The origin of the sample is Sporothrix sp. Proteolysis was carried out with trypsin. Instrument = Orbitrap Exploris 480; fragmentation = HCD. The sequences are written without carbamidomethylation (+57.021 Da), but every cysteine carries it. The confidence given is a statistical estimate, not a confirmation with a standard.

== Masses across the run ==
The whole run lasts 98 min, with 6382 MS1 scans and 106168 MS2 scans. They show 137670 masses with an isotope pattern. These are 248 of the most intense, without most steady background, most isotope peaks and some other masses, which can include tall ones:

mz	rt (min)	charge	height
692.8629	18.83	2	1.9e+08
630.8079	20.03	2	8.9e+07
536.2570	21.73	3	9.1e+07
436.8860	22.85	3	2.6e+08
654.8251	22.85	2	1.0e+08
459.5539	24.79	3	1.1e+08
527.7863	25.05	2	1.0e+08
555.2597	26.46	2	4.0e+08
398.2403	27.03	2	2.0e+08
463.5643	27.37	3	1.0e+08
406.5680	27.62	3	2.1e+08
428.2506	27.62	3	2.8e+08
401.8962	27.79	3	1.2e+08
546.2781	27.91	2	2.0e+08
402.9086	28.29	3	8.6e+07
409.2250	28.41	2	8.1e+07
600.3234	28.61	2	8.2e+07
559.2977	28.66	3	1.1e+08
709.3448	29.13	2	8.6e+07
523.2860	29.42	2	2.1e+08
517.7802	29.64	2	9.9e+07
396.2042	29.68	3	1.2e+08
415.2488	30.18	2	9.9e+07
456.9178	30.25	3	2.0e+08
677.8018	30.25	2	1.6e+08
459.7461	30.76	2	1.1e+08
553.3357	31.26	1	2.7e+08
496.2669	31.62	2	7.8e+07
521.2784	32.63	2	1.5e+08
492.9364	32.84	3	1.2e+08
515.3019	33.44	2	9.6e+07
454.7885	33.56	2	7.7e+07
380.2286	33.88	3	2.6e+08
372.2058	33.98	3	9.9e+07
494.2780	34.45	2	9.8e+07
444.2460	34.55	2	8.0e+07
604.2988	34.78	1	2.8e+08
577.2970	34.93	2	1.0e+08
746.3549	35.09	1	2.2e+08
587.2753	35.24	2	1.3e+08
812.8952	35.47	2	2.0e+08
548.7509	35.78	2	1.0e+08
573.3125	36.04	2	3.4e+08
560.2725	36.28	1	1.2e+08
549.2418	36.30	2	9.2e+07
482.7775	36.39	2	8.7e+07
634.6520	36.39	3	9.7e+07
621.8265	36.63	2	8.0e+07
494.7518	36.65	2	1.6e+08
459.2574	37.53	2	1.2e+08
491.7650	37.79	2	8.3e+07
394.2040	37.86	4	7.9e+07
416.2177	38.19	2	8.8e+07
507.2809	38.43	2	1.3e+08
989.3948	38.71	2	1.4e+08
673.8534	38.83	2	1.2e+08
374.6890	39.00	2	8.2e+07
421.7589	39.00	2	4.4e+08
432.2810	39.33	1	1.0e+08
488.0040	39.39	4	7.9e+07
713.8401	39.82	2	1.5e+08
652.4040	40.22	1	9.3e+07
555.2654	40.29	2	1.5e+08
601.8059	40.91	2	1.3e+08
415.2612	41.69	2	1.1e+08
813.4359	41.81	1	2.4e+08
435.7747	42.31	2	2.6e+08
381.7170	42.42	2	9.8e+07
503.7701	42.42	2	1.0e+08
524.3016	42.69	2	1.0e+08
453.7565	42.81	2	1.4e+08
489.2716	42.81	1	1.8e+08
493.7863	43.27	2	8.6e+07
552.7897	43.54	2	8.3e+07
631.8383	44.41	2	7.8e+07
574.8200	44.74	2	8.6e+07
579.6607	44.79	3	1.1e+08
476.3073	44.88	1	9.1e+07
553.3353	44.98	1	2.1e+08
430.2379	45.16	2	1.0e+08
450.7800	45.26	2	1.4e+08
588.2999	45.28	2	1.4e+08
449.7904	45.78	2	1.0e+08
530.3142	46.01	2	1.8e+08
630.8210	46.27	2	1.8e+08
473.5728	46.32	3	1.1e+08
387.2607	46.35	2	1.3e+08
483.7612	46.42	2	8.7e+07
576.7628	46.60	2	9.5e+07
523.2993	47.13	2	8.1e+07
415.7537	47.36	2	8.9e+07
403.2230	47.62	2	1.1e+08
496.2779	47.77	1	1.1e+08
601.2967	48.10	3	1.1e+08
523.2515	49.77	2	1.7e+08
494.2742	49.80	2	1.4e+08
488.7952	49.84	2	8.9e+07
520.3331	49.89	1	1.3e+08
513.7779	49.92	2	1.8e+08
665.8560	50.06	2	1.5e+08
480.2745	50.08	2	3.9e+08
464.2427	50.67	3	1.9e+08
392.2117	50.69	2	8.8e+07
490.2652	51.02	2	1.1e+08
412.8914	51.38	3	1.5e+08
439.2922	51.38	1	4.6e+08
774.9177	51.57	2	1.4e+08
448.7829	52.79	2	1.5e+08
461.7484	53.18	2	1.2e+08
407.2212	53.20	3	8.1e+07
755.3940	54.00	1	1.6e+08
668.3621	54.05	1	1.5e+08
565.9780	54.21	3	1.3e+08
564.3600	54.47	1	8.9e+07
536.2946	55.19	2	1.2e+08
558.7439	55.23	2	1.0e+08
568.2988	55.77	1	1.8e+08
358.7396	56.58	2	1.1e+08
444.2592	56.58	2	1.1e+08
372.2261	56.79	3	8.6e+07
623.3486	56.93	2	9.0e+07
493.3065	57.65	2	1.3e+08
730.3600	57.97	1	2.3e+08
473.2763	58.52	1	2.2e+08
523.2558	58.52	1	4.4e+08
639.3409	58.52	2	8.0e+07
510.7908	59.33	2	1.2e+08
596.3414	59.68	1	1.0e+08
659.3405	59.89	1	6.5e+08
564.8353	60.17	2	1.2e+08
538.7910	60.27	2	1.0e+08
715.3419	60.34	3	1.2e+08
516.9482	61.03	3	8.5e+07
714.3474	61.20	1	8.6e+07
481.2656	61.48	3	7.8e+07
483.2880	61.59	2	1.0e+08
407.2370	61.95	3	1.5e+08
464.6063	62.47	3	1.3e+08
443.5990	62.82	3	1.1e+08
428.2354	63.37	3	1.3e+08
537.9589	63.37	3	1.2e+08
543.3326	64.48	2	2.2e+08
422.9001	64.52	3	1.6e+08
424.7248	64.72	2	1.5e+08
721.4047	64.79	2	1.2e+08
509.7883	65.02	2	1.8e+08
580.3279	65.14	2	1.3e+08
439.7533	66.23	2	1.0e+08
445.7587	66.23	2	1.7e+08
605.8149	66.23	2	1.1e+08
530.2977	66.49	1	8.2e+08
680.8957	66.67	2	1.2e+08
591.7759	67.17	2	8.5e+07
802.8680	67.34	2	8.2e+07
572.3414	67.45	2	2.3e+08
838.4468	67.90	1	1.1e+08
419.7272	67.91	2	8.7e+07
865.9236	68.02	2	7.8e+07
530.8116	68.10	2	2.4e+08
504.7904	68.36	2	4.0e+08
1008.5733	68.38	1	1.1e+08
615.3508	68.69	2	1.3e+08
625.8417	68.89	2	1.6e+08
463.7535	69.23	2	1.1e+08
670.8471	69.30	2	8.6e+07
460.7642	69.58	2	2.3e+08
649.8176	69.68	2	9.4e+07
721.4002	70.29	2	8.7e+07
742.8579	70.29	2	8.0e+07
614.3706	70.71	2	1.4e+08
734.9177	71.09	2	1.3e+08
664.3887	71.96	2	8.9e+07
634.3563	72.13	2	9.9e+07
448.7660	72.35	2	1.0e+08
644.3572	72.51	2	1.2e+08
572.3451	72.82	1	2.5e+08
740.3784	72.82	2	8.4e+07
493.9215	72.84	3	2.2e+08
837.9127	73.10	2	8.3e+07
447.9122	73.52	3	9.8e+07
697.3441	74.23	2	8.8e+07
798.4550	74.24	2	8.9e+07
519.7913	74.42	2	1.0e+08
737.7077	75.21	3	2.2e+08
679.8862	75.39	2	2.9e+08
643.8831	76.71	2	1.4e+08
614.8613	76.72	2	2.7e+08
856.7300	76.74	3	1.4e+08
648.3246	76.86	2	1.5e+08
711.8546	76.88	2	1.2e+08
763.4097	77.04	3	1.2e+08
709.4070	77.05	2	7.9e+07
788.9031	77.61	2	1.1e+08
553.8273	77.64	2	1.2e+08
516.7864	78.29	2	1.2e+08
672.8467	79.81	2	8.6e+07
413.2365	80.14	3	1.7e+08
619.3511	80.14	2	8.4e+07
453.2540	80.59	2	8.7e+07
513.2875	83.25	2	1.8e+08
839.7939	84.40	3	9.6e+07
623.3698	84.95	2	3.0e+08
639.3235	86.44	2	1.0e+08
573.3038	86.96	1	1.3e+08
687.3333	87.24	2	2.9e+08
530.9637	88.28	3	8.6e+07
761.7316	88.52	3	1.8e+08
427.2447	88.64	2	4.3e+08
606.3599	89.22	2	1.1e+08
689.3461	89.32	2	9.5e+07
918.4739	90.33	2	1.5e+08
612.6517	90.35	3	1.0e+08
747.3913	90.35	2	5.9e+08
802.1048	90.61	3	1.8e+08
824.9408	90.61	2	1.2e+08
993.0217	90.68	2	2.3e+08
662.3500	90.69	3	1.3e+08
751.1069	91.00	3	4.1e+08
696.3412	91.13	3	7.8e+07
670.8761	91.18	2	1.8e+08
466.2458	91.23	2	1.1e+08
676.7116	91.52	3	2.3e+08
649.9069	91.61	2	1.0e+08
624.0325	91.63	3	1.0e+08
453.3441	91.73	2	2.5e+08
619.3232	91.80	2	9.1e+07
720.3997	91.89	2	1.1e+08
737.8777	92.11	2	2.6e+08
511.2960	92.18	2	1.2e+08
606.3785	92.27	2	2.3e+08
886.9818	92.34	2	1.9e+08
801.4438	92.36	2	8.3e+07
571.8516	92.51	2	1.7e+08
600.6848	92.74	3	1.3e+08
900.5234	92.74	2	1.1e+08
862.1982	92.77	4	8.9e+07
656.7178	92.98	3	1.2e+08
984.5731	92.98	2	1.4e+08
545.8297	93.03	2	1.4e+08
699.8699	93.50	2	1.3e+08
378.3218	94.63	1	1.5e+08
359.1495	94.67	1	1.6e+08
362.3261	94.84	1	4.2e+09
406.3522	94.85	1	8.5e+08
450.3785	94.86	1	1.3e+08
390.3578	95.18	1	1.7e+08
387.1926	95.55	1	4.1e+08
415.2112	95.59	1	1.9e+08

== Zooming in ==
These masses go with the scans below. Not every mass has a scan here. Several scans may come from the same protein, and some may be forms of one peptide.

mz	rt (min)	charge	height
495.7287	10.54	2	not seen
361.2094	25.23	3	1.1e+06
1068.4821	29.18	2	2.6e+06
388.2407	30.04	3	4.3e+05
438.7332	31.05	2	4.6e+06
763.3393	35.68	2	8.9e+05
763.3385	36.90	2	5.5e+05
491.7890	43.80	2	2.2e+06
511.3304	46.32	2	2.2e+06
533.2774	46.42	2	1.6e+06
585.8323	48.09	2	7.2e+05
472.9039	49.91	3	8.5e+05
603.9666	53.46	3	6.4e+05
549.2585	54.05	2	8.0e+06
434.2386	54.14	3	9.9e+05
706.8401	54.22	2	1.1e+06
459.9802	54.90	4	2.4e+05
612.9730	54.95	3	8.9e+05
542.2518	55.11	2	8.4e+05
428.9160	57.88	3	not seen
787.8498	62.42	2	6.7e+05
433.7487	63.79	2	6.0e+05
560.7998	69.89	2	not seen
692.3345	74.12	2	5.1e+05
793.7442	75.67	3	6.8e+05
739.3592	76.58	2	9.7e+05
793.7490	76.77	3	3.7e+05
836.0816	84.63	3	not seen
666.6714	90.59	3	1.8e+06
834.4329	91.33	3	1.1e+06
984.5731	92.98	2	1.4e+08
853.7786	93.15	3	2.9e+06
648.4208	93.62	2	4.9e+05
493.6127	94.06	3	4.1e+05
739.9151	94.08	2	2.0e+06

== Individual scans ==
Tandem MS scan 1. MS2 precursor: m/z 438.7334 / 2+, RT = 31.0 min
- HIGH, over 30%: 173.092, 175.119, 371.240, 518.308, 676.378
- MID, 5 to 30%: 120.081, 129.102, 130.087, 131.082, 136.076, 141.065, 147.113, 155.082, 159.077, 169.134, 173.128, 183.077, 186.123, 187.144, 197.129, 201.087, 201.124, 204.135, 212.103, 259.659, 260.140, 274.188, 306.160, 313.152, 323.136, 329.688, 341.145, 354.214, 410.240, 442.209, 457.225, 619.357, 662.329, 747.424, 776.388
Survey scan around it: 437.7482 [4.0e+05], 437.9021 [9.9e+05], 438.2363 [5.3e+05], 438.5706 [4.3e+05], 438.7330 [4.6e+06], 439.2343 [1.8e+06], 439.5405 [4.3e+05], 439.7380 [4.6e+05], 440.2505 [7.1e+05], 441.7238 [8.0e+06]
Best match: EAGTFPVR 99%
Source protein: Cytochrome c oxidase subunit (COX12, A0ABP0CLH8, Sporothrix eucalyptigena)
Matched peaks: y3 371.240 | y6 676.378 | y4 518.308 | a2 173.092 | y1 175.119 | imm F 120.081 | b2-H2O 183.077 | int. GT-CO 131.082 | b4-H2O 341.145 | y3-NH3 354.214 | int. GT 159.077 | y6-H2O++ 329.688 | y5 619.357 | int. GT-H2O 141.065 | b2 201.087 | y4++ 259.659 | int. PV-CO 169.134 | int. PV 197.129 | y2 274.188

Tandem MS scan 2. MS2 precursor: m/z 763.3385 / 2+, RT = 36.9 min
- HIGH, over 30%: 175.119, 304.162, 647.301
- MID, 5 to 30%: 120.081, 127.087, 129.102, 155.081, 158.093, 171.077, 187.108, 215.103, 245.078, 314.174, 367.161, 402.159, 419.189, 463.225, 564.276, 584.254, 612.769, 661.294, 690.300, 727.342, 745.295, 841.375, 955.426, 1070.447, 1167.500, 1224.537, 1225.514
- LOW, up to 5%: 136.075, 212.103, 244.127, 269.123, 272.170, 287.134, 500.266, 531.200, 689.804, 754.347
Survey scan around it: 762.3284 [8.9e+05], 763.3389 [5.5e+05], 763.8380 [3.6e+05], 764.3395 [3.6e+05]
Best match: FGPGPNNDYTSGSGR 99%
Source protein: MARVEL domain-containing protein (SEUCBS140593_005126, A0ABP0BU62, Sporothrix eucalyptigena)
Matched peaks: y1 175.119 | y13++ 661.294 | y11++ 584.254 | y10 1070.447 | y11 1167.500 | y12 1224.537 | y6 564.276 | y12++ 612.769 | y7 727.342 | y14++ 13C 690.300 | imm F 120.081 | y1-NH3 158.093 | y5 463.225 | y14++ 689.804 | imm Y 136.075 | int. GPG 212.103 | int. GPN 269.123

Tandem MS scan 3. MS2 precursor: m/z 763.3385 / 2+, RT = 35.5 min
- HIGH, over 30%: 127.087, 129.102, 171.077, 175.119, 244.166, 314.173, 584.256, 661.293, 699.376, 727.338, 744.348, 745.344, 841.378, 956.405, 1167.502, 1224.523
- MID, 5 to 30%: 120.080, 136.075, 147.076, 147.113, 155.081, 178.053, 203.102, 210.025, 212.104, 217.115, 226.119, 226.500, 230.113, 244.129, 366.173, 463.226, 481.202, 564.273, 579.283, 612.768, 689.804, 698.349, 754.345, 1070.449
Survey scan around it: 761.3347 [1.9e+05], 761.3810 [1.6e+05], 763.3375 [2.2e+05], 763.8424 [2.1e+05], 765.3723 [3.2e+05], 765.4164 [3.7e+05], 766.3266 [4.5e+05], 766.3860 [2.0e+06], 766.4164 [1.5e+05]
Same precursor as scan 2. The peaks in common include that scan's y7, y10, y11, y11++, y12, y12++, y13++ and y14++.
Best match: FGPGPNNDYTSGSGR 98%
Source protein: MARVEL domain-containing protein (SEUCBS140593_005126, A0ABP0BU62, Sporothrix eucalyptigena)
Matched peaks: y13++ 661.293 | y9 956.405 | y11++ 584.256 | y7 727.338 | y11 1167.502 | y12 1224.523 | int. GP-CO 127.087 | y1 175.119 | int. GP 155.081 | y14++ 689.804 | y10 1070.449 | imm F 120.080 | int. PN 212.104 | y6 564.273 | y12++ 612.768 | imm Y 136.075 | y5 463.226

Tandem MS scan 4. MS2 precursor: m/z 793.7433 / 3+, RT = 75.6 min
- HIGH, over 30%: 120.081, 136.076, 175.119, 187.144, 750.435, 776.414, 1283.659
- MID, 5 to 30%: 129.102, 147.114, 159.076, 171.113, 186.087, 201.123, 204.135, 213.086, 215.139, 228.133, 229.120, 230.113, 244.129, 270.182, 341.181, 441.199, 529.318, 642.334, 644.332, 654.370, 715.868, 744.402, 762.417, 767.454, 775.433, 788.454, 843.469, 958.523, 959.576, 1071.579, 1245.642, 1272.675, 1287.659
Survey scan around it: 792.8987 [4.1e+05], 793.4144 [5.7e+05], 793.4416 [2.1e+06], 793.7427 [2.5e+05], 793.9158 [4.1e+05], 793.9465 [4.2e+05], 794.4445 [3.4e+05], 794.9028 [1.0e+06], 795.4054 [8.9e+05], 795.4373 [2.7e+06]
Best match: IGVVQTAYAN[Deamidated]GASTNYITQHLR with an M+1 precursor 50% / IGVVQTAYANGASTN[Deamidated]YITQHLR with an M+1 precursor 5%
Source protein: Phosphoacetylglucosamine mutase (PCM1, A0ABP0B102, Sporothrix eucalyptigena), if the peptide is right
Matched peaks, assuming the first: imm Y 136.076 | y1 175.119 | b3 270.182 | y5 654.370 | b2 171.113 | y6 767.454

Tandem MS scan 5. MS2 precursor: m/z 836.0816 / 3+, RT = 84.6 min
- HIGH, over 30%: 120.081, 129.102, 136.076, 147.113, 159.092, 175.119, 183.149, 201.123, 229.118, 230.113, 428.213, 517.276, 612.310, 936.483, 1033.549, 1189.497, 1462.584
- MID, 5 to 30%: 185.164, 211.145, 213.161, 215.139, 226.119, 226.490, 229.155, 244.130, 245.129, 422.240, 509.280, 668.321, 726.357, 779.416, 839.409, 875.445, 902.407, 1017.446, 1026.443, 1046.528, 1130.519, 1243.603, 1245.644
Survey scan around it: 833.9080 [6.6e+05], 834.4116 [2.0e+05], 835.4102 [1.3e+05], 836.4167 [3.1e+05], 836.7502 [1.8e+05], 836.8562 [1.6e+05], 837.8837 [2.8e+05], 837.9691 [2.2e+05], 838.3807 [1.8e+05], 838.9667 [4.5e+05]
Best match: VEPEDHYFLLTEPPLNPPENR 90%
Source protein: Actin-related protein 3 (ARP3, A0ABP0D076, Sporothrix eucalyptigena)
Matched peaks: y9++ 517.276 | y5 612.310 | y9 1033.549 | imm F 120.081 | imm Y 136.076 | y1 175.119 | y8 936.483 | int. PL-CO 183.149 | a2 201.123 | b2 229.118 | y6 726.357 | int. LT 215.139 | int. PL 211.145 | b10 1243.603 | int. PPLN 422.240 | b8 1017.446 | y11-H2O 1245.644 | b9 1130.519

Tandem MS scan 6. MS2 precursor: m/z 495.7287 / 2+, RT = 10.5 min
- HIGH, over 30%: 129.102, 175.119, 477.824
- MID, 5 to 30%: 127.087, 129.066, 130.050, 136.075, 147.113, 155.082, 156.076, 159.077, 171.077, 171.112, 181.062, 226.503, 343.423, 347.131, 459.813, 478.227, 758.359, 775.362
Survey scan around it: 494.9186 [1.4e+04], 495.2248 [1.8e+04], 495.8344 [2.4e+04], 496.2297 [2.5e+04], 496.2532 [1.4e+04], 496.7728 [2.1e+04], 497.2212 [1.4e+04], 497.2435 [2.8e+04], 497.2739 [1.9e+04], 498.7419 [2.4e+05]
Best match: unidentified

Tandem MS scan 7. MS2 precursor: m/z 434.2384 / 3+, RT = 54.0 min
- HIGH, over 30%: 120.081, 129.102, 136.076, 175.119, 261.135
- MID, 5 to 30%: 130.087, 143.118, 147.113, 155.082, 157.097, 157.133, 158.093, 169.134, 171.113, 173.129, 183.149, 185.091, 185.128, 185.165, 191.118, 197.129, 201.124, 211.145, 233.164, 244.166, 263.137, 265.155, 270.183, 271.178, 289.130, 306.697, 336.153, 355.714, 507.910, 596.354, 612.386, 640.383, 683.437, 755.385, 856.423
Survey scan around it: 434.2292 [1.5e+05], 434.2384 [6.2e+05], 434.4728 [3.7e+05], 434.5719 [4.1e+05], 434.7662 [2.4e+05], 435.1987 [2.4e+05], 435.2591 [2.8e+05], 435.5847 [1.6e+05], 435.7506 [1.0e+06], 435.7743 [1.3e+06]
Best match: IAFLTTNHIDR 90%
Source protein: Complex III assembly protein translocase and chaperone (BCS1, A0ABP0C600, Sporothrix eucalyptigena)
Matched peaks: imm F 120.081 | y1 175.119 | y7 856.423 | a2 157.133 | b2 185.128 | y6 755.385 | y1-NH3 158.093

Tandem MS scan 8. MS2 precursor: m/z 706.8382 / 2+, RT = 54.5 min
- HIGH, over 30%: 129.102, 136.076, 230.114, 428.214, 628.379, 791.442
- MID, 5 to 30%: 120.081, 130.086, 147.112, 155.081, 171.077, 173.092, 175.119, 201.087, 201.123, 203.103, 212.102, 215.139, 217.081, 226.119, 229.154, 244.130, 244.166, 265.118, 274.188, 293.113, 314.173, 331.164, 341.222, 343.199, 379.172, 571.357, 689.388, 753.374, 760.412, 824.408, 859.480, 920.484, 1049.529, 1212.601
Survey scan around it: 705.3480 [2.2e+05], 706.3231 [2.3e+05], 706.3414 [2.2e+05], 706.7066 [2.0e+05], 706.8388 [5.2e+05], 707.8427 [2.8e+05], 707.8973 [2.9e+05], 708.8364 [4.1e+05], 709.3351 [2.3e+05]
Best match: AEYEEYGPSIVR 99%
Source protein: Actin-related protein 3 (ARP3, A0ABP0D076, Sporothrix eucalyptigena)
Matched peaks: imm Y 136.076 | y7 791.442 | y6 628.379 | y8 920.484 | y1 175.119 | b2 201.087 | y9 1049.529 | a2 173.092 | y5 571.357 | y10 1212.601 | y2 274.188

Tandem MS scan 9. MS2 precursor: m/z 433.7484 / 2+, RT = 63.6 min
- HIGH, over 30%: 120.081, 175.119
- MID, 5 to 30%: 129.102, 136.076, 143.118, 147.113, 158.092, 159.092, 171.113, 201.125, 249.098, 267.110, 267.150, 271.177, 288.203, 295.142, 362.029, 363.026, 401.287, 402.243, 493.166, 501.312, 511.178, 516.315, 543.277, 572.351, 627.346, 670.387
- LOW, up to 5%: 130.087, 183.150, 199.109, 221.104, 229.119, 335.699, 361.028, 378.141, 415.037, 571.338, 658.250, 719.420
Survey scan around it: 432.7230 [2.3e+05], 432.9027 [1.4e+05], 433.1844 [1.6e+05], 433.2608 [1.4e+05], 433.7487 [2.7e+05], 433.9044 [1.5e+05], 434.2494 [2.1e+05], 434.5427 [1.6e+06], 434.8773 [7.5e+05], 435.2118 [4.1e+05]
Best match: FFAVGLGR 99%
Source protein: U3 snoRNP protein (PWP2, A0ABP0BHR3, Sporothrix eucalyptigena)
Matched peaks: imm F 120.081 | y1 175.119 | y6 572.351 | a2 267.150 | int. AV 171.113 | y1-NH3 158.092 | int. AV-CO 143.118 | y4 402.243 | y5 501.312 | b2 295.142 | y7 719.420

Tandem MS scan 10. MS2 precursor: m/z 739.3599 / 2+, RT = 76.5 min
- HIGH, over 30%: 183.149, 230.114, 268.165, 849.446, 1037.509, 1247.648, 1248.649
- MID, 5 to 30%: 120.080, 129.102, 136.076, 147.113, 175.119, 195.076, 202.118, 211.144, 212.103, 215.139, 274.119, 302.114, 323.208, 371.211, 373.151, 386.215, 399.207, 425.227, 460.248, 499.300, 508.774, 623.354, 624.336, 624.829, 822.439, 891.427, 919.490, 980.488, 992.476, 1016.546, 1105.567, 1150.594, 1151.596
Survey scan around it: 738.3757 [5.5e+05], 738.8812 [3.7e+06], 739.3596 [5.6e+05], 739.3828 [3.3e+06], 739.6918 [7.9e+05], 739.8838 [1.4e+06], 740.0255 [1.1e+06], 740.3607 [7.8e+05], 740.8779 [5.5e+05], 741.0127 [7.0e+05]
Best match: DWALTYNDLPNR 90%
Source protein: Phosphoacetylglucosamine mutase (PCM1, A0ABP0B102, Sporothrix eucalyptigena)
Matched peaks: y1 175.119 | b2 302.114 | y8 992.476 | a2 274.119 | imm Y 136.076 | b3 373.151 | y4 499.300 | y9 1105.567 | y7 891.427 | y3 386.215

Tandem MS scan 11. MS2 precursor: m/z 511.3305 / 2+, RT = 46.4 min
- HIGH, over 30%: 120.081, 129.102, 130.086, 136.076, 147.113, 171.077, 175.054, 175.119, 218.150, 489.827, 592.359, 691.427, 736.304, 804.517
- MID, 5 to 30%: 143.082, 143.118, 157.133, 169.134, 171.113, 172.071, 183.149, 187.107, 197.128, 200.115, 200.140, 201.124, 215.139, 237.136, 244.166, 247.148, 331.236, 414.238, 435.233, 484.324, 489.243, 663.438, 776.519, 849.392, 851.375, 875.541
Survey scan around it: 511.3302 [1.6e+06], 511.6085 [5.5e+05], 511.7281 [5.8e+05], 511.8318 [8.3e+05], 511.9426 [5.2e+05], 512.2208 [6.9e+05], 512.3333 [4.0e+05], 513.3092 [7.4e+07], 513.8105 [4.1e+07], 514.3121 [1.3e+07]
Best match: [Carbamyl]-RPVPVVLAK 85%
Source protein: Proteasome-interacting protein cic1 (CIC1, A0ABP0AXB9, Sporothrix eucalyptigena)
Matched peaks: y1-H2O 129.102 | b6 691.427 | y1 147.113 | b5 592.359 | y1-NH3 130.086 | y2 218.150 | b7 804.517 | a7 776.519 | y3 331.236 | b8 875.541 | y2-NH3 201.124 | y2-H2O 200.140 | b4++ 247.148 | b1 200.115

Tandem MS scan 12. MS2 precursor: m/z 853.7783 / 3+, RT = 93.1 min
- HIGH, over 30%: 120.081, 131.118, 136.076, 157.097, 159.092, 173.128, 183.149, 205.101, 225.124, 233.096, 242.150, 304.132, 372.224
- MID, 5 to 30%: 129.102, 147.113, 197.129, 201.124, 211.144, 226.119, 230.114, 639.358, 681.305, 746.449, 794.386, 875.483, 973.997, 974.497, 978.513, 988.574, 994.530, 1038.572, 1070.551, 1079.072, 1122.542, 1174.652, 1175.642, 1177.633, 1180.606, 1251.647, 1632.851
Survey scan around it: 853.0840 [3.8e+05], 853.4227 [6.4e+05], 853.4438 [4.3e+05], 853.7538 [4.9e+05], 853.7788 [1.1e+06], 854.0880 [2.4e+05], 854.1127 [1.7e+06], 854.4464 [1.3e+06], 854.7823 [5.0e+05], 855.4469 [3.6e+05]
Best match: TMAVPIWQTDELWLEGSKDVLK 90%
Source protein: Proteasome-interacting protein cic1 (CIC1, A0ABP0AXB9, Sporothrix eucalyptigena)
Matched peaks: b3 304.132 | b2 233.096 | a2 205.101 | imm W 159.092 | y18++ 1079.072 | y16++ 13C 974.497 | y1-H2O 129.102 | y1 147.113 | y10 1174.652 | y9 988.574 | y14 1632.851 | y16++ 973.997 | y7 746.449 | y8 875.483 | y18-NH3++ 1070.551

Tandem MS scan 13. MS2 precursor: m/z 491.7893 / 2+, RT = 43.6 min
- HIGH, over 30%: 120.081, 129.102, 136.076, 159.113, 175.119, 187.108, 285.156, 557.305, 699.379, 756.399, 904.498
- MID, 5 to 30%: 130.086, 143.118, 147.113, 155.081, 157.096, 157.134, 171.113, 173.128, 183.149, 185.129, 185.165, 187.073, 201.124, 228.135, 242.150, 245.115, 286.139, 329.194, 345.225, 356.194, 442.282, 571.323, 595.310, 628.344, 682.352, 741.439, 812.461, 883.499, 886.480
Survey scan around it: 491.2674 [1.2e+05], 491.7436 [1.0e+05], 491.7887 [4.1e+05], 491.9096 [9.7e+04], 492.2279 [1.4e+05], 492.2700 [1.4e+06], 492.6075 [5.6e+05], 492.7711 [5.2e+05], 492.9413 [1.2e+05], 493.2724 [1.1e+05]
Best match: VALQEIGPR 99%
Source protein: Ribosome production factor 1 (RPF1, A0ABP0CDD5, Sporothrix eucalyptigena)
Matched peaks: y6 699.379 | y1 175.119 | b2 171.113 | y7 812.461 | a2 143.118 | y5 571.323 | y8 883.499 | y3 329.194 | y6-NH3 682.352 | y4 442.282

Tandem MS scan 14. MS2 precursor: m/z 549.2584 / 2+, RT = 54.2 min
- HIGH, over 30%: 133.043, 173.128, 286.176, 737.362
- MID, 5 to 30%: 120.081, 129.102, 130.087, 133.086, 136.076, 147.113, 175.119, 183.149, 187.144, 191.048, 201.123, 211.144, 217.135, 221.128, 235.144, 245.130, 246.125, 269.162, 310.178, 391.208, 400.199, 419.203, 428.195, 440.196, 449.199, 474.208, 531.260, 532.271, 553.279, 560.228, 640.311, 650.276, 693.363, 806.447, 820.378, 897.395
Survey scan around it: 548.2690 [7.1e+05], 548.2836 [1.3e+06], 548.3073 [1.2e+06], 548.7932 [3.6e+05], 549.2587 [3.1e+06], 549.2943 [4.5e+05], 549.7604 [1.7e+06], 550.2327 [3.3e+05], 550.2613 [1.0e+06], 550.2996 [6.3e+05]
Best match: SLCPSGWYK 99%
Source protein: Cytochrome c oxidase subunit (COX12, A0ABP0CLH8, Sporothrix eucalyptigena)
Matched peaks: a2 173.128 | imm C(cam) 133.043 | y6 737.362 | imm Y 136.076 | y1-H2O 129.102 | y7 897.395 | b2 201.123 | y1 147.113 | y5 640.311 | y2 310.178 | y4 553.279 | int. PSGW 428.195 | y1-NH3 130.087 | b4-H2O 440.196 | y7++ 449.199

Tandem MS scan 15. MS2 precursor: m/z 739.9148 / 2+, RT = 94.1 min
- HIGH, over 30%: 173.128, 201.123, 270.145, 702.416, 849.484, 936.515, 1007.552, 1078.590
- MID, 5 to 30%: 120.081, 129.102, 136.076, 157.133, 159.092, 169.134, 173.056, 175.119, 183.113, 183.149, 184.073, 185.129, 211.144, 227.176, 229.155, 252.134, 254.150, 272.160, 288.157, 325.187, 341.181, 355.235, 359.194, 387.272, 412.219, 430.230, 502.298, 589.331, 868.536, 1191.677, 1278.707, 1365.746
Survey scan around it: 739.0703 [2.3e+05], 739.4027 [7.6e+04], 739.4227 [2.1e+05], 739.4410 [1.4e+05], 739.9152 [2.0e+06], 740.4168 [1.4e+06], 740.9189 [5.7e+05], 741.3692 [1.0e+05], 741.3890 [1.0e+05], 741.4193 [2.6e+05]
Best match: ISSLAASFISDLVR 99%
Source protein: Phosphoacetylglucosamine mutase (PCM1, A0ABP0B102, Sporothrix eucalyptigena)
Matched peaks: y9 1007.552 | y10 1078.590 | y8 936.515 | b3-H2O 270.145 | y7 849.484 | a2 173.128 | b2 201.123 | y6 702.416 | y1 175.119 | y5 589.331 | b3 288.157 | int. SSLA 359.194 | imm F 120.081 | y3 387.272 | y12 1278.707 | y11 1191.677 | b2-H2O 183.113 | y13 1365.746 | int. SLA 272.160 | int. LA 185.129 | int. SLA-H2O 254.150 | y4 502.298 | int. LA-CO 157.133

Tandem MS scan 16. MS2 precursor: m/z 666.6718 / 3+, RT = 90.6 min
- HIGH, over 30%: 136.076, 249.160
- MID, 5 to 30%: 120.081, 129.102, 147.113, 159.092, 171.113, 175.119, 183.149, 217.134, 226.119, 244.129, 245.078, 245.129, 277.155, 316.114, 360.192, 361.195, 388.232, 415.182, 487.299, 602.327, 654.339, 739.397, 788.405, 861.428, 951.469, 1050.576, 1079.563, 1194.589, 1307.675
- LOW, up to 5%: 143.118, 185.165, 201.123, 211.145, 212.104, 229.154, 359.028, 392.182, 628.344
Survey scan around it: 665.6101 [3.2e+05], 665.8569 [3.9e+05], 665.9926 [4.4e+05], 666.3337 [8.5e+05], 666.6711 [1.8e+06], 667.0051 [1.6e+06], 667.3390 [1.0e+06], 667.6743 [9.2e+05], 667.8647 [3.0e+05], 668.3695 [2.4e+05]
Best match: YIDEAVLN[Deamidated]KYWDVGGVR 99%
Source protein: Xaa-Pro aminopeptidase (SEUCBS140593_008535, A0ABP0CM84, Sporothrix eucalyptigena)
Matched peaks: imm Y 136.076 | a2 249.160 | int. DEA 316.114 | y8 951.469 | y7 788.405 | y5 487.299 | int. DE 245.078 | y15++ 861.428 | y10 1194.589 | y11 1307.675 | y6 602.327 | y1 175.119 | y9 1079.563 | b2 277.155 | int. DEAV 415.182 | int. N[Deamidated]K 244.129 | y4 388.232 | imm W 159.092 | int. AV 171.113 | y13++ 739.397 | y11++ 654.339 | int. AV-CO 143.118 | b3 392.182

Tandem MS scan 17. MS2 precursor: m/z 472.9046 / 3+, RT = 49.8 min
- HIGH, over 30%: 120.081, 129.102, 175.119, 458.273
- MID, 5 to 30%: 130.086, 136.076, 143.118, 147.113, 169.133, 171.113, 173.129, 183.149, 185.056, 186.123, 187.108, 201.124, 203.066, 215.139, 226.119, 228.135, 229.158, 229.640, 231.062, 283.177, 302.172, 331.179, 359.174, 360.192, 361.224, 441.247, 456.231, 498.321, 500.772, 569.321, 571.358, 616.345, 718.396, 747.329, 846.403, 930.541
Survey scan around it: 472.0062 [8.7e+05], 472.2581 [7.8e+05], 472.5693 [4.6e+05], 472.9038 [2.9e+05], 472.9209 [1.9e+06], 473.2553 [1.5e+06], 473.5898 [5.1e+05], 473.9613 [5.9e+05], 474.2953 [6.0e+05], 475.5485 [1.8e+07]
Best match: EEGFSPTVLSGHR with an M+1 precursor 65%
Source protein: U3 snoRNP protein (PWP2, A0ABP0BHR3, Sporothrix eucalyptigena), if the peptide is right
Matched peaks: y1 175.119 | imm F 120.081 | y4 456.231 | y5 569.321

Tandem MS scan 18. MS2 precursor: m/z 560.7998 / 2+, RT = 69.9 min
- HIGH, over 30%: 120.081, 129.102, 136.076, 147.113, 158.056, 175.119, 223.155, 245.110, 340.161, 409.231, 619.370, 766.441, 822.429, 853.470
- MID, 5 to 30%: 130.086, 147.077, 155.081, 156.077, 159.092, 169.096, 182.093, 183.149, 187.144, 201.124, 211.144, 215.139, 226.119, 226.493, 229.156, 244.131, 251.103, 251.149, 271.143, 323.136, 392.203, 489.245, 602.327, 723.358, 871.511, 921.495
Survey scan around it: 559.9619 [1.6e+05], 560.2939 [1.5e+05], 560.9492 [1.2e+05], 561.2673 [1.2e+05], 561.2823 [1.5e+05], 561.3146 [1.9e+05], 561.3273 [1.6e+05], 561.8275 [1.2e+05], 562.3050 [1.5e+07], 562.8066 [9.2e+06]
Best match: QAVVGAWFSR 90%
Source protein: U3 snoRNP protein (PWP2, A0ABP0BHR3, Sporothrix eucalyptigena)
Matched peaks: imm F 120.081 | y1 175.119 | y7 822.429 | imm W 159.092 | y6 723.358 | y8 921.495 | b2-H2O 182.093

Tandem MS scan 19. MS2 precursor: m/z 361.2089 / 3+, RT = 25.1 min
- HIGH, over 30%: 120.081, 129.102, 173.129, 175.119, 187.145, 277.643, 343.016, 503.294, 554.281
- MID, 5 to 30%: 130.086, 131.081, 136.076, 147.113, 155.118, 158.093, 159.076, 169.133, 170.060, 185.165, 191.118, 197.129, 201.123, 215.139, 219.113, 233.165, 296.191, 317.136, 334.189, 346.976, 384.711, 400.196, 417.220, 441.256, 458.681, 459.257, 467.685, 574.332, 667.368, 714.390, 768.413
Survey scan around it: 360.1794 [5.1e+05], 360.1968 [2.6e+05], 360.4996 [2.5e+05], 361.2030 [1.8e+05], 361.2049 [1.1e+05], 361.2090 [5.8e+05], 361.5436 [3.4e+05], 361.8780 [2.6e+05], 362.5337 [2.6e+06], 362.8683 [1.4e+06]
Best match: TVLTLHNQR 99%
Source protein: Ribosome production factor 1 (RPF1, A0ABP0CDD5, Sporothrix eucalyptigena)
Matched peaks: a2 173.129 | y1 175.119 | y4 554.281 | y4++ 277.643 | int. LT-CO 187.145 | y3 417.220 | y5 667.368 | int. LT 215.139 | y5++ 334.189 | y7++ 441.256 | y6 768.413 | b3-H2O 296.191 | int. LT-H2O 197.129 | y6++ 384.711 | b2 201.123 | y3-NH3 400.196 | y1-NH3 158.093

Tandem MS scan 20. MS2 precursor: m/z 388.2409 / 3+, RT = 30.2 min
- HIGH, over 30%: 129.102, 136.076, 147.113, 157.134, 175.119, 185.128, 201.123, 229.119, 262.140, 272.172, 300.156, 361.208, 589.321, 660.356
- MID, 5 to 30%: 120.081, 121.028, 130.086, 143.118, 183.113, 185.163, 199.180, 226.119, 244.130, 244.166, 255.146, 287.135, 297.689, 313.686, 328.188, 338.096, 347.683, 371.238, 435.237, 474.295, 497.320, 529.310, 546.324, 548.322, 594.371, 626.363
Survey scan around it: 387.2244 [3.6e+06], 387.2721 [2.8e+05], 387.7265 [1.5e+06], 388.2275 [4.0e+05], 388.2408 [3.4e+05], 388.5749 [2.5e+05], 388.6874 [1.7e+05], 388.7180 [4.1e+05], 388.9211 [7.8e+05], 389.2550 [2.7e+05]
Best match: no peptide assigned

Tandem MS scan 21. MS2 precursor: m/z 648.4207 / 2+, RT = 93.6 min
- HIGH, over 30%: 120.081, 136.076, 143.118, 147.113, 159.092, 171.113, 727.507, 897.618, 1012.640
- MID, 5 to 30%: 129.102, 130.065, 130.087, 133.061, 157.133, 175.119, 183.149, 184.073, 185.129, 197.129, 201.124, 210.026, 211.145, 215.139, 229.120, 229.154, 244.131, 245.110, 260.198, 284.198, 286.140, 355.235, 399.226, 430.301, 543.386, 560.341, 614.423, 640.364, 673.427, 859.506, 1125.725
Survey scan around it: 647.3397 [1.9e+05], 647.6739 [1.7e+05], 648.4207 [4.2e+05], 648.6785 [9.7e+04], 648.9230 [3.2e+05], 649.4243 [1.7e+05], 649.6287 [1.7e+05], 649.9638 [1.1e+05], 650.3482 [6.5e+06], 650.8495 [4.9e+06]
Best match: VAIDGLLALGILK 99%
Source protein: Xaa-Pro aminopeptidase (SEUCBS140593_008535, A0ABP0CM84, Sporothrix eucalyptigena)
Matched peaks: b2 171.113 | y10 1012.640 | a2 143.118 | y9 897.618 | y7 727.507 | y1 147.113 | y6 614.423 | y1-H2O 129.102 | y4 430.301 | int. IDG 286.140 | y11 1125.725 | y2 260.198 | y5 543.386 | y1-NH3 130.087 | int. GLLA 355.235 | b3 284.198 | b4 399.226

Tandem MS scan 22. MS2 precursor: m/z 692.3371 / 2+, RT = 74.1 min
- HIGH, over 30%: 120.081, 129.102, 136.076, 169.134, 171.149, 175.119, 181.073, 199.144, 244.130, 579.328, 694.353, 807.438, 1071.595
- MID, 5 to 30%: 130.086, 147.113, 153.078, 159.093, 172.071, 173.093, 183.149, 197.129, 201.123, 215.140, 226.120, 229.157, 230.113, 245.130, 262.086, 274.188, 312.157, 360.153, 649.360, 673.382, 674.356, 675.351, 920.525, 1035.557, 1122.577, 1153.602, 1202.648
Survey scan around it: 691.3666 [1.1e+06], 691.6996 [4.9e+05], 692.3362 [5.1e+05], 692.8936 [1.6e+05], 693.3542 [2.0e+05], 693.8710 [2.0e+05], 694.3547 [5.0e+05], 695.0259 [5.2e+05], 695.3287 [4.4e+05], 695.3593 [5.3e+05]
Best match: M[Oxidation]NSDLLDGVTFR 90%
Source protein: Phosphoacetylglucosamine mutase (PCM1, A0ABP0B102, Sporothrix eucalyptigena)
Matched peaks: imm F 120.081 | y1 175.119 | y6 694.353 | y5 579.328 | y7 807.438 | y10 1122.577 | b2 262.086 | y8 920.525 | y9 1035.557

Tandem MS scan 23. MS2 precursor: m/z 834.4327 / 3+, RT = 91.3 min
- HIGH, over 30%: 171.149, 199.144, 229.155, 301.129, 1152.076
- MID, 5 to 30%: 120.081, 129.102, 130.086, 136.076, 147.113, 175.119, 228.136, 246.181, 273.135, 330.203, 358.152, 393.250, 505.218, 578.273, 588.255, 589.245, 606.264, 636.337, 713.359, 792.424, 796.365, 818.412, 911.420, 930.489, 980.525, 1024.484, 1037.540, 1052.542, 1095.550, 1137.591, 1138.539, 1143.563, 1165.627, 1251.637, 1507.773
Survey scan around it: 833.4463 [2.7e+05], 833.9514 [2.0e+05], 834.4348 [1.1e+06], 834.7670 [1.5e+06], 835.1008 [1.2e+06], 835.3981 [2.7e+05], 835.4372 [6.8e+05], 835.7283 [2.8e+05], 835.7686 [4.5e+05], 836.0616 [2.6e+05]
Best match: VVNDDVLRPEILNLDCGADFVK 99%
Source protein: Phosphoacetylglucosamine mutase (PCM1, A0ABP0B102, Sporothrix eucalyptigena)
Matched peaks: a2 171.149 | y20++ 1152.076 | y2-NH3 229.155 | b2 199.144 | y1 147.113 | y7 796.365 | imm F 120.081 | y1-H2O 129.102 | y3 393.250 | y18++ 1037.540 | y20-NH3++ 1143.563 | y9 1024.484 | y2 246.181 | y1-NH3 130.086 | y16++ 930.489 | b10 1137.591 | y6 636.337 | int. LN 228.136

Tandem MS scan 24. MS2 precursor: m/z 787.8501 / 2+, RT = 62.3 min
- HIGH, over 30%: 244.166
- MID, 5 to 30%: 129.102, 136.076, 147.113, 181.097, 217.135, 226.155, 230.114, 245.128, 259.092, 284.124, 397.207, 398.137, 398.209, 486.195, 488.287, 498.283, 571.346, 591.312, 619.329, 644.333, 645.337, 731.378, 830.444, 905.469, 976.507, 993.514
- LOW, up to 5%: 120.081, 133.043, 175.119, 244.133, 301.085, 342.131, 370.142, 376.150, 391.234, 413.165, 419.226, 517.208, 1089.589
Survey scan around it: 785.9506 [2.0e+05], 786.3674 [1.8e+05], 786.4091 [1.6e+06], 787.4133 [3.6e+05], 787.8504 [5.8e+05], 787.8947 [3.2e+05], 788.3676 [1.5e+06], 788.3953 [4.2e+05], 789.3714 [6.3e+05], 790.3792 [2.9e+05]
Best match: EEYCYVCPDIVK 99%
Source protein: Actin-related protein 3 (ARP3, A0ABP0D076, Sporothrix eucalyptigena)
Matched peaks: imm Y 136.076 | y1-H2O 129.102 | y1 147.113 | y5 571.346 | b2 259.092 | y6 731.378 | y7 830.444 | y8 993.514 | imm C(cam) 133.043

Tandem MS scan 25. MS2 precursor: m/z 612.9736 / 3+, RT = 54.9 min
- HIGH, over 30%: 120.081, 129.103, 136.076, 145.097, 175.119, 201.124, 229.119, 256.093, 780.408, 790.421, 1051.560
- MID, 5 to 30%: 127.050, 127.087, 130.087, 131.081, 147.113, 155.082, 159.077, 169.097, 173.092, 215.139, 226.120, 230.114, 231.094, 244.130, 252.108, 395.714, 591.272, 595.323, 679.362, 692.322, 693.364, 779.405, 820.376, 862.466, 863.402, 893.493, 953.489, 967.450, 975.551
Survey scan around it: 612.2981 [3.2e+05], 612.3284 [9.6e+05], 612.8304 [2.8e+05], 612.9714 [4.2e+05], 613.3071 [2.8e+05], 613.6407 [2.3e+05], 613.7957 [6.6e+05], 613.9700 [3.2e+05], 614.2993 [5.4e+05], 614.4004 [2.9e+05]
Best match: VEVADKDLFQTTDAER 90%
Source protein: Phosphoacetylglucosamine mutase (PCM1, A0ABP0B102, Sporothrix eucalyptigena)
Matched peaks: a2 201.124 | y1 175.119 | imm F 120.081 | b2 229.119 | y6 692.322 | y7 820.376 | y8 967.450 | y5 591.272

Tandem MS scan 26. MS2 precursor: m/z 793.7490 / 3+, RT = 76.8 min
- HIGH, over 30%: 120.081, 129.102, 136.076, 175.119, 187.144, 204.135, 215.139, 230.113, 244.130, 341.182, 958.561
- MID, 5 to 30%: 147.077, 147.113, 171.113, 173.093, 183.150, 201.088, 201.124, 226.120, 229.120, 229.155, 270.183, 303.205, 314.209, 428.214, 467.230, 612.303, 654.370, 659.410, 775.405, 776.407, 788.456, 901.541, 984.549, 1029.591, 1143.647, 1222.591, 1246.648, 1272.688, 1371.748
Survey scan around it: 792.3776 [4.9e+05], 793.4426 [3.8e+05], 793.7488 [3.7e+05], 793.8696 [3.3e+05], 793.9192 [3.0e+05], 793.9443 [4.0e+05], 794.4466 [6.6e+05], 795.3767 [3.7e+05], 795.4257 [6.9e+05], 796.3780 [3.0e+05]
Best match: IGVVQTAYANGASTNYITQHLR with an M+2 precursor 45% / IGVVQTAYAN[Deamidated]GASTNYITQHLR with an M+1 precursor 5%
A deamidated peptide is hard to tell from a heavier isotope of the unmodified one.
Source protein: Phosphoacetylglucosamine mutase (PCM1, A0ABP0B102, Sporothrix eucalyptigena), if the peptide is right
Matched peaks, assuming the first: imm Y 136.076 | y1 175.119 | y5 654.370 | b2 171.113 | b3 270.183

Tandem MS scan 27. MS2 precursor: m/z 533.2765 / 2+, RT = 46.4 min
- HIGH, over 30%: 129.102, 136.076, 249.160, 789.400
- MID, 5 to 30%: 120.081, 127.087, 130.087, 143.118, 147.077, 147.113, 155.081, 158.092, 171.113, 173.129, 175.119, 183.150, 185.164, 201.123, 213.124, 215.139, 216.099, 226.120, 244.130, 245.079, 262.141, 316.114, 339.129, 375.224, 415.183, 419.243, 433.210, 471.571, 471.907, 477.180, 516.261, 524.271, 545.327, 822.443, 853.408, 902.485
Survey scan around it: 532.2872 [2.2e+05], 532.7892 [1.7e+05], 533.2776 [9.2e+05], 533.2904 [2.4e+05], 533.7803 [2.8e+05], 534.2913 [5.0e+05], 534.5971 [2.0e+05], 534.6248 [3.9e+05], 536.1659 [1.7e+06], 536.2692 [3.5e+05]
Compared with scan 16, this peptide measures about 932.46 Da lighter. Shifted by that mass: that scan's y9 to 147.113 (y1 here), y10 to 262.141 (y2 here), y11 to 375.224 (y3 here).
Best match: YIDEAVLN[Deamidated]K 99%
Source protein: Xaa-Pro aminopeptidase (SEUCBS140593_008535, A0ABP0CM84, Sporothrix eucalyptigena)
Matched peaks: imm Y 136.076 | a2 249.160 | y1-H2O 129.102 | y7 789.400 | int. DEA 316.114 | y1 147.113 | y3 375.224 | int. DEAV 415.183 | y2 262.141 | y1-NH3 130.087 | y2-H2O 244.130 | y5 545.327 | y8 902.485 | int. AV-CO 143.118 | int. AV 171.113 | int. DE 245.079 | p-H2O++ 524.271

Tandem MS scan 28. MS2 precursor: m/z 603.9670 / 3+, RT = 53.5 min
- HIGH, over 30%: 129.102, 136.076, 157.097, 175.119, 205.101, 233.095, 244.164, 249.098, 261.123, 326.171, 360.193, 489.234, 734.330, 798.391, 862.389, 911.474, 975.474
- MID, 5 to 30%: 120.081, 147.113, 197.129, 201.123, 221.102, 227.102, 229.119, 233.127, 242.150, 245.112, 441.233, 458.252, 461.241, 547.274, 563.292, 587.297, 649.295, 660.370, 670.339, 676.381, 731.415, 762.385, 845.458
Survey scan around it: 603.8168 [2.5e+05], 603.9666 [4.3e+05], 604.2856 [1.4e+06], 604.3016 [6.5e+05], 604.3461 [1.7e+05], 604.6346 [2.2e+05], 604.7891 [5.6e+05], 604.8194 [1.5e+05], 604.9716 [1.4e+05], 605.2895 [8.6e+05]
Best match: LSHPAGIQDEIDQCVK 90%
Source protein: Phosphoacetylglucosamine mutase (PCM1, A0ABP0B102, Sporothrix eucalyptigena)
Matched peaks: y1-H2O 129.102 | y1 147.113 | y5 649.295 | b6 563.292 | b7 676.381 | y6 762.385 | b2 201.123

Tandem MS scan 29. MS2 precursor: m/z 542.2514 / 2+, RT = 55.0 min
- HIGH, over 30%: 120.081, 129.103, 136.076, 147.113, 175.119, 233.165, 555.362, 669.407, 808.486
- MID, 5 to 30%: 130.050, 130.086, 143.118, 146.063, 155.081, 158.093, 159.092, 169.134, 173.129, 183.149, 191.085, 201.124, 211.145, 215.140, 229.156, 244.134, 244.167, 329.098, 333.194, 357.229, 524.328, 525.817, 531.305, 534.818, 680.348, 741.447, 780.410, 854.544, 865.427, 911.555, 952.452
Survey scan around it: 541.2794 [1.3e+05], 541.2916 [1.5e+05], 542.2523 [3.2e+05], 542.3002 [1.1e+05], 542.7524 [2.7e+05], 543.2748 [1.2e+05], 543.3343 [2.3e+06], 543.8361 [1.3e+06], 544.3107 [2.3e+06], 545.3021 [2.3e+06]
Best match: MSGQAFEWK 99%
Source protein: Ribosome production factor 1 (RPF1, A0ABP0CDD5, Sporothrix eucalyptigena)
Matched peaks: imm F 120.081 | y1-H2O 129.103 | y1 147.113 | a2 191.085 | y2 333.194 | imm W 159.092 | y8 952.452 | y1-NH3 130.086 | y7 865.427 | y5 680.348

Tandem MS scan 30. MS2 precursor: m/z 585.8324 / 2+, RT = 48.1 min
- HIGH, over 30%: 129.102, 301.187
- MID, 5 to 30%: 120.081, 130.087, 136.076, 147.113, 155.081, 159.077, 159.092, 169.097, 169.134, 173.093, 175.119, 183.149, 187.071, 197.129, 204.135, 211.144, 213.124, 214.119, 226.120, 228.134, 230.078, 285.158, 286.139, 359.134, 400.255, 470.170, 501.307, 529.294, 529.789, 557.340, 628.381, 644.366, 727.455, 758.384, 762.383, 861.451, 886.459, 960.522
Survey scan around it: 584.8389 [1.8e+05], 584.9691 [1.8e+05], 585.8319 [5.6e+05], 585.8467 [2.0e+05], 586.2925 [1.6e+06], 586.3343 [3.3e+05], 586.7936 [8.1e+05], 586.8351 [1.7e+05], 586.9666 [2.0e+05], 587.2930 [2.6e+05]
Best match: LPVVCTPTGVK 98%
Source protein: Phosphoacetylglucosamine mutase (PCM1, A0ABP0B102, Sporothrix eucalyptigena)
Matched peaks: y1-H2O 129.102 | y8 861.451 | y1 147.113 | a2 183.149 | b2 211.144 | y7 762.383 | y9 960.522 | y1-NH3 130.087 | y10++ 529.294 | y5 501.307

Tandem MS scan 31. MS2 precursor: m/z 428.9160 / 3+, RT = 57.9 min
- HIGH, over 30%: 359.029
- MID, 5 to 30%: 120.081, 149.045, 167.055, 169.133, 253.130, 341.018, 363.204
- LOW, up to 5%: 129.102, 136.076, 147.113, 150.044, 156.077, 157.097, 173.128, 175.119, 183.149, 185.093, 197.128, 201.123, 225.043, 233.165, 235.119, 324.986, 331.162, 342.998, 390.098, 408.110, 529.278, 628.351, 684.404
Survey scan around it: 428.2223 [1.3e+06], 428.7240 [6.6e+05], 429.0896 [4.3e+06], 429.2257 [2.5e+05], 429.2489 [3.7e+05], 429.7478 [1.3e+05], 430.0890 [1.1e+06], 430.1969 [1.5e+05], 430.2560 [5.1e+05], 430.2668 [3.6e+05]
Best match: LFPKDPELIGR 40%
Source protein: Ribosome production factor 1 (RPF1, A0ABP0CDD5, Sporothrix eucalyptigena), if the peptide is right
Matched peaks: imm F 120.081 | y6 684.404 | y1 175.119 | a2 233.165

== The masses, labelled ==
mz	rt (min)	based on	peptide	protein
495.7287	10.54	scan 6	no label	-
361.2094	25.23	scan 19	TVLTLHNQR	RPF1
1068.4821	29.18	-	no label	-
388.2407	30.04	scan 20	no label	-
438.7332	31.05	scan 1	EAGTFPVR	COX12
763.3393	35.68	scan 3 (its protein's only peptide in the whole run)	FGPGPNNDYTSGSGR	MARVEL domain-containing protein (A0ABP0BU62) (rests on one peptide)
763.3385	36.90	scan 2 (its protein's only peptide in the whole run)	FGPGPNNDYTSGSGR	MARVEL domain-containing protein (A0ABP0BU62) (rests on one peptide)
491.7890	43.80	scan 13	VALQEIGPR	RPF1
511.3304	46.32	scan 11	[Carbamyl]-RPVPVVLAK	CIC1
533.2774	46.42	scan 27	YIDEAVLN[Deamidated]K	Xaa-Pro aminopeptidase (A0ABP0CM84)
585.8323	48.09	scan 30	LPVVCTPTGVK	PCM1
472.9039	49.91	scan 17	EEGFSPTVLSGHR with an M+1 precursor (uncertain)	PWP2, if the peptide is right
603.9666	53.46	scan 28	LSHPAGIQDEIDQCVK	PCM1
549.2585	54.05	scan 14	SLCPSGWYK	COX12
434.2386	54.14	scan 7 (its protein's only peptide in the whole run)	IAFLTTNHIDR	BCS1 (rests on one peptide)
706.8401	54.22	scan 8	AEYEEYGPSIVR	ARP3
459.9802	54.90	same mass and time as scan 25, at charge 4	VEVADKDLFQTTDAER	PCM1
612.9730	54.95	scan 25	VEVADKDLFQTTDAER	PCM1
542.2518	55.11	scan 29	MSGQAFEWK	RPF1
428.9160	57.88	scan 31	LFPKDPELIGR (only a guess)	RPF1, if the peptide is right
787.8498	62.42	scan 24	EEYCYVCPDIVK	ARP3
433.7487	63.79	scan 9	FFAVGLGR	PWP2
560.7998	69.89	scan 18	QAVVGAWFSR	PWP2
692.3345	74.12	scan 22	M[Oxidation]NSDLLDGVTFR	PCM1
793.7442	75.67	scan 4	IGVVQTAYAN[Deamidated]GASTNYITQHLR with an M+1 precursor (uncertain)	PCM1, if the peptide is right
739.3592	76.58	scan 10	DWALTYNDLPNR	PCM1
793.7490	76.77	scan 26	IGVVQTAYANGASTNYITQHLR with an M+2 precursor (only a guess)	PCM1, if the peptide is right
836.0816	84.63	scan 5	VEPEDHYFLLTEPPLNPPENR	ARP3
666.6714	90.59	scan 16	YIDEAVLN[Deamidated]KYWDVGGVR	Xaa-Pro aminopeptidase (A0ABP0CM84)
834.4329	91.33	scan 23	VVNDDVLRPEILNLDCGADFVK	PCM1
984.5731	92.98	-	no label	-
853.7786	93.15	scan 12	TMAVPIWQTDELWLEGSKDVLK	CIC1
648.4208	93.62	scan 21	VAIDGLLALGILK	Xaa-Pro aminopeptidase (A0ABP0CM84)
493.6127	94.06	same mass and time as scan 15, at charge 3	ISSLAASFISDLVR	PCM1
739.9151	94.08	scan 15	ISSLAASFISDLVR	PCM1

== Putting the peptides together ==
- Scans 1 and 14: 2 peptides of Cytochrome c oxidase subunit (COX12, A0ABP0CLH8, Sporothrix eucalyptigena). These scans cover residues 60-68 and 75-82 of its 84 residues.
- Scans 5, 8 and 24: 3 peptides of Actin-related protein 3 (ARP3, A0ABP0D076, Sporothrix eucalyptigena). These scans cover residues 127-147, 250-261 and 416-427 of its 438 residues.
- Scans 9 and 18: 2 peptides of U3 snoRNP protein (PWP2, A0ABP0BHR3, Sporothrix eucalyptigena). These scans cover residues 110-117 and 196-205 of its 915 residues. Scan 17 may belong here too.
- Scans 10, 15, 22, 23, 25, 28 and 30: 7 peptides of Phosphoacetylglucosamine mutase (PCM1, A0ABP0B102, Sporothrix eucalyptigena). These scans cover residues 32-43, 242-263, 309-322, 354-364, 448-459, 463-478 and 480-495 of its 543 residues. Scans 4 and 26 may belong here too.
- Scans 11 and 12: 2 peptides of Proteasome-interacting protein cic1 (CIC1, A0ABP0AXB9, Sporothrix eucalyptigena). These scans cover residues 188-196 and 315-336 of its 430 residues.
- Scans 13, 19 and 29: 3 peptides of Ribosome production factor 1 (RPF1, A0ABP0CDD5, Sporothrix eucalyptigena). These scans cover residues 343-351, 389-397 and 412-420 of its 432 residues. Scan 31 may belong here too.
- Scans 16, 21 and 27: 3 peptides of Xaa-Pro aminopeptidase (SEUCBS140593_008535, A0ABP0CM84, Sporothrix eucalyptigena). These scans cover residues 331-343 and 427-443 of its 475 residues.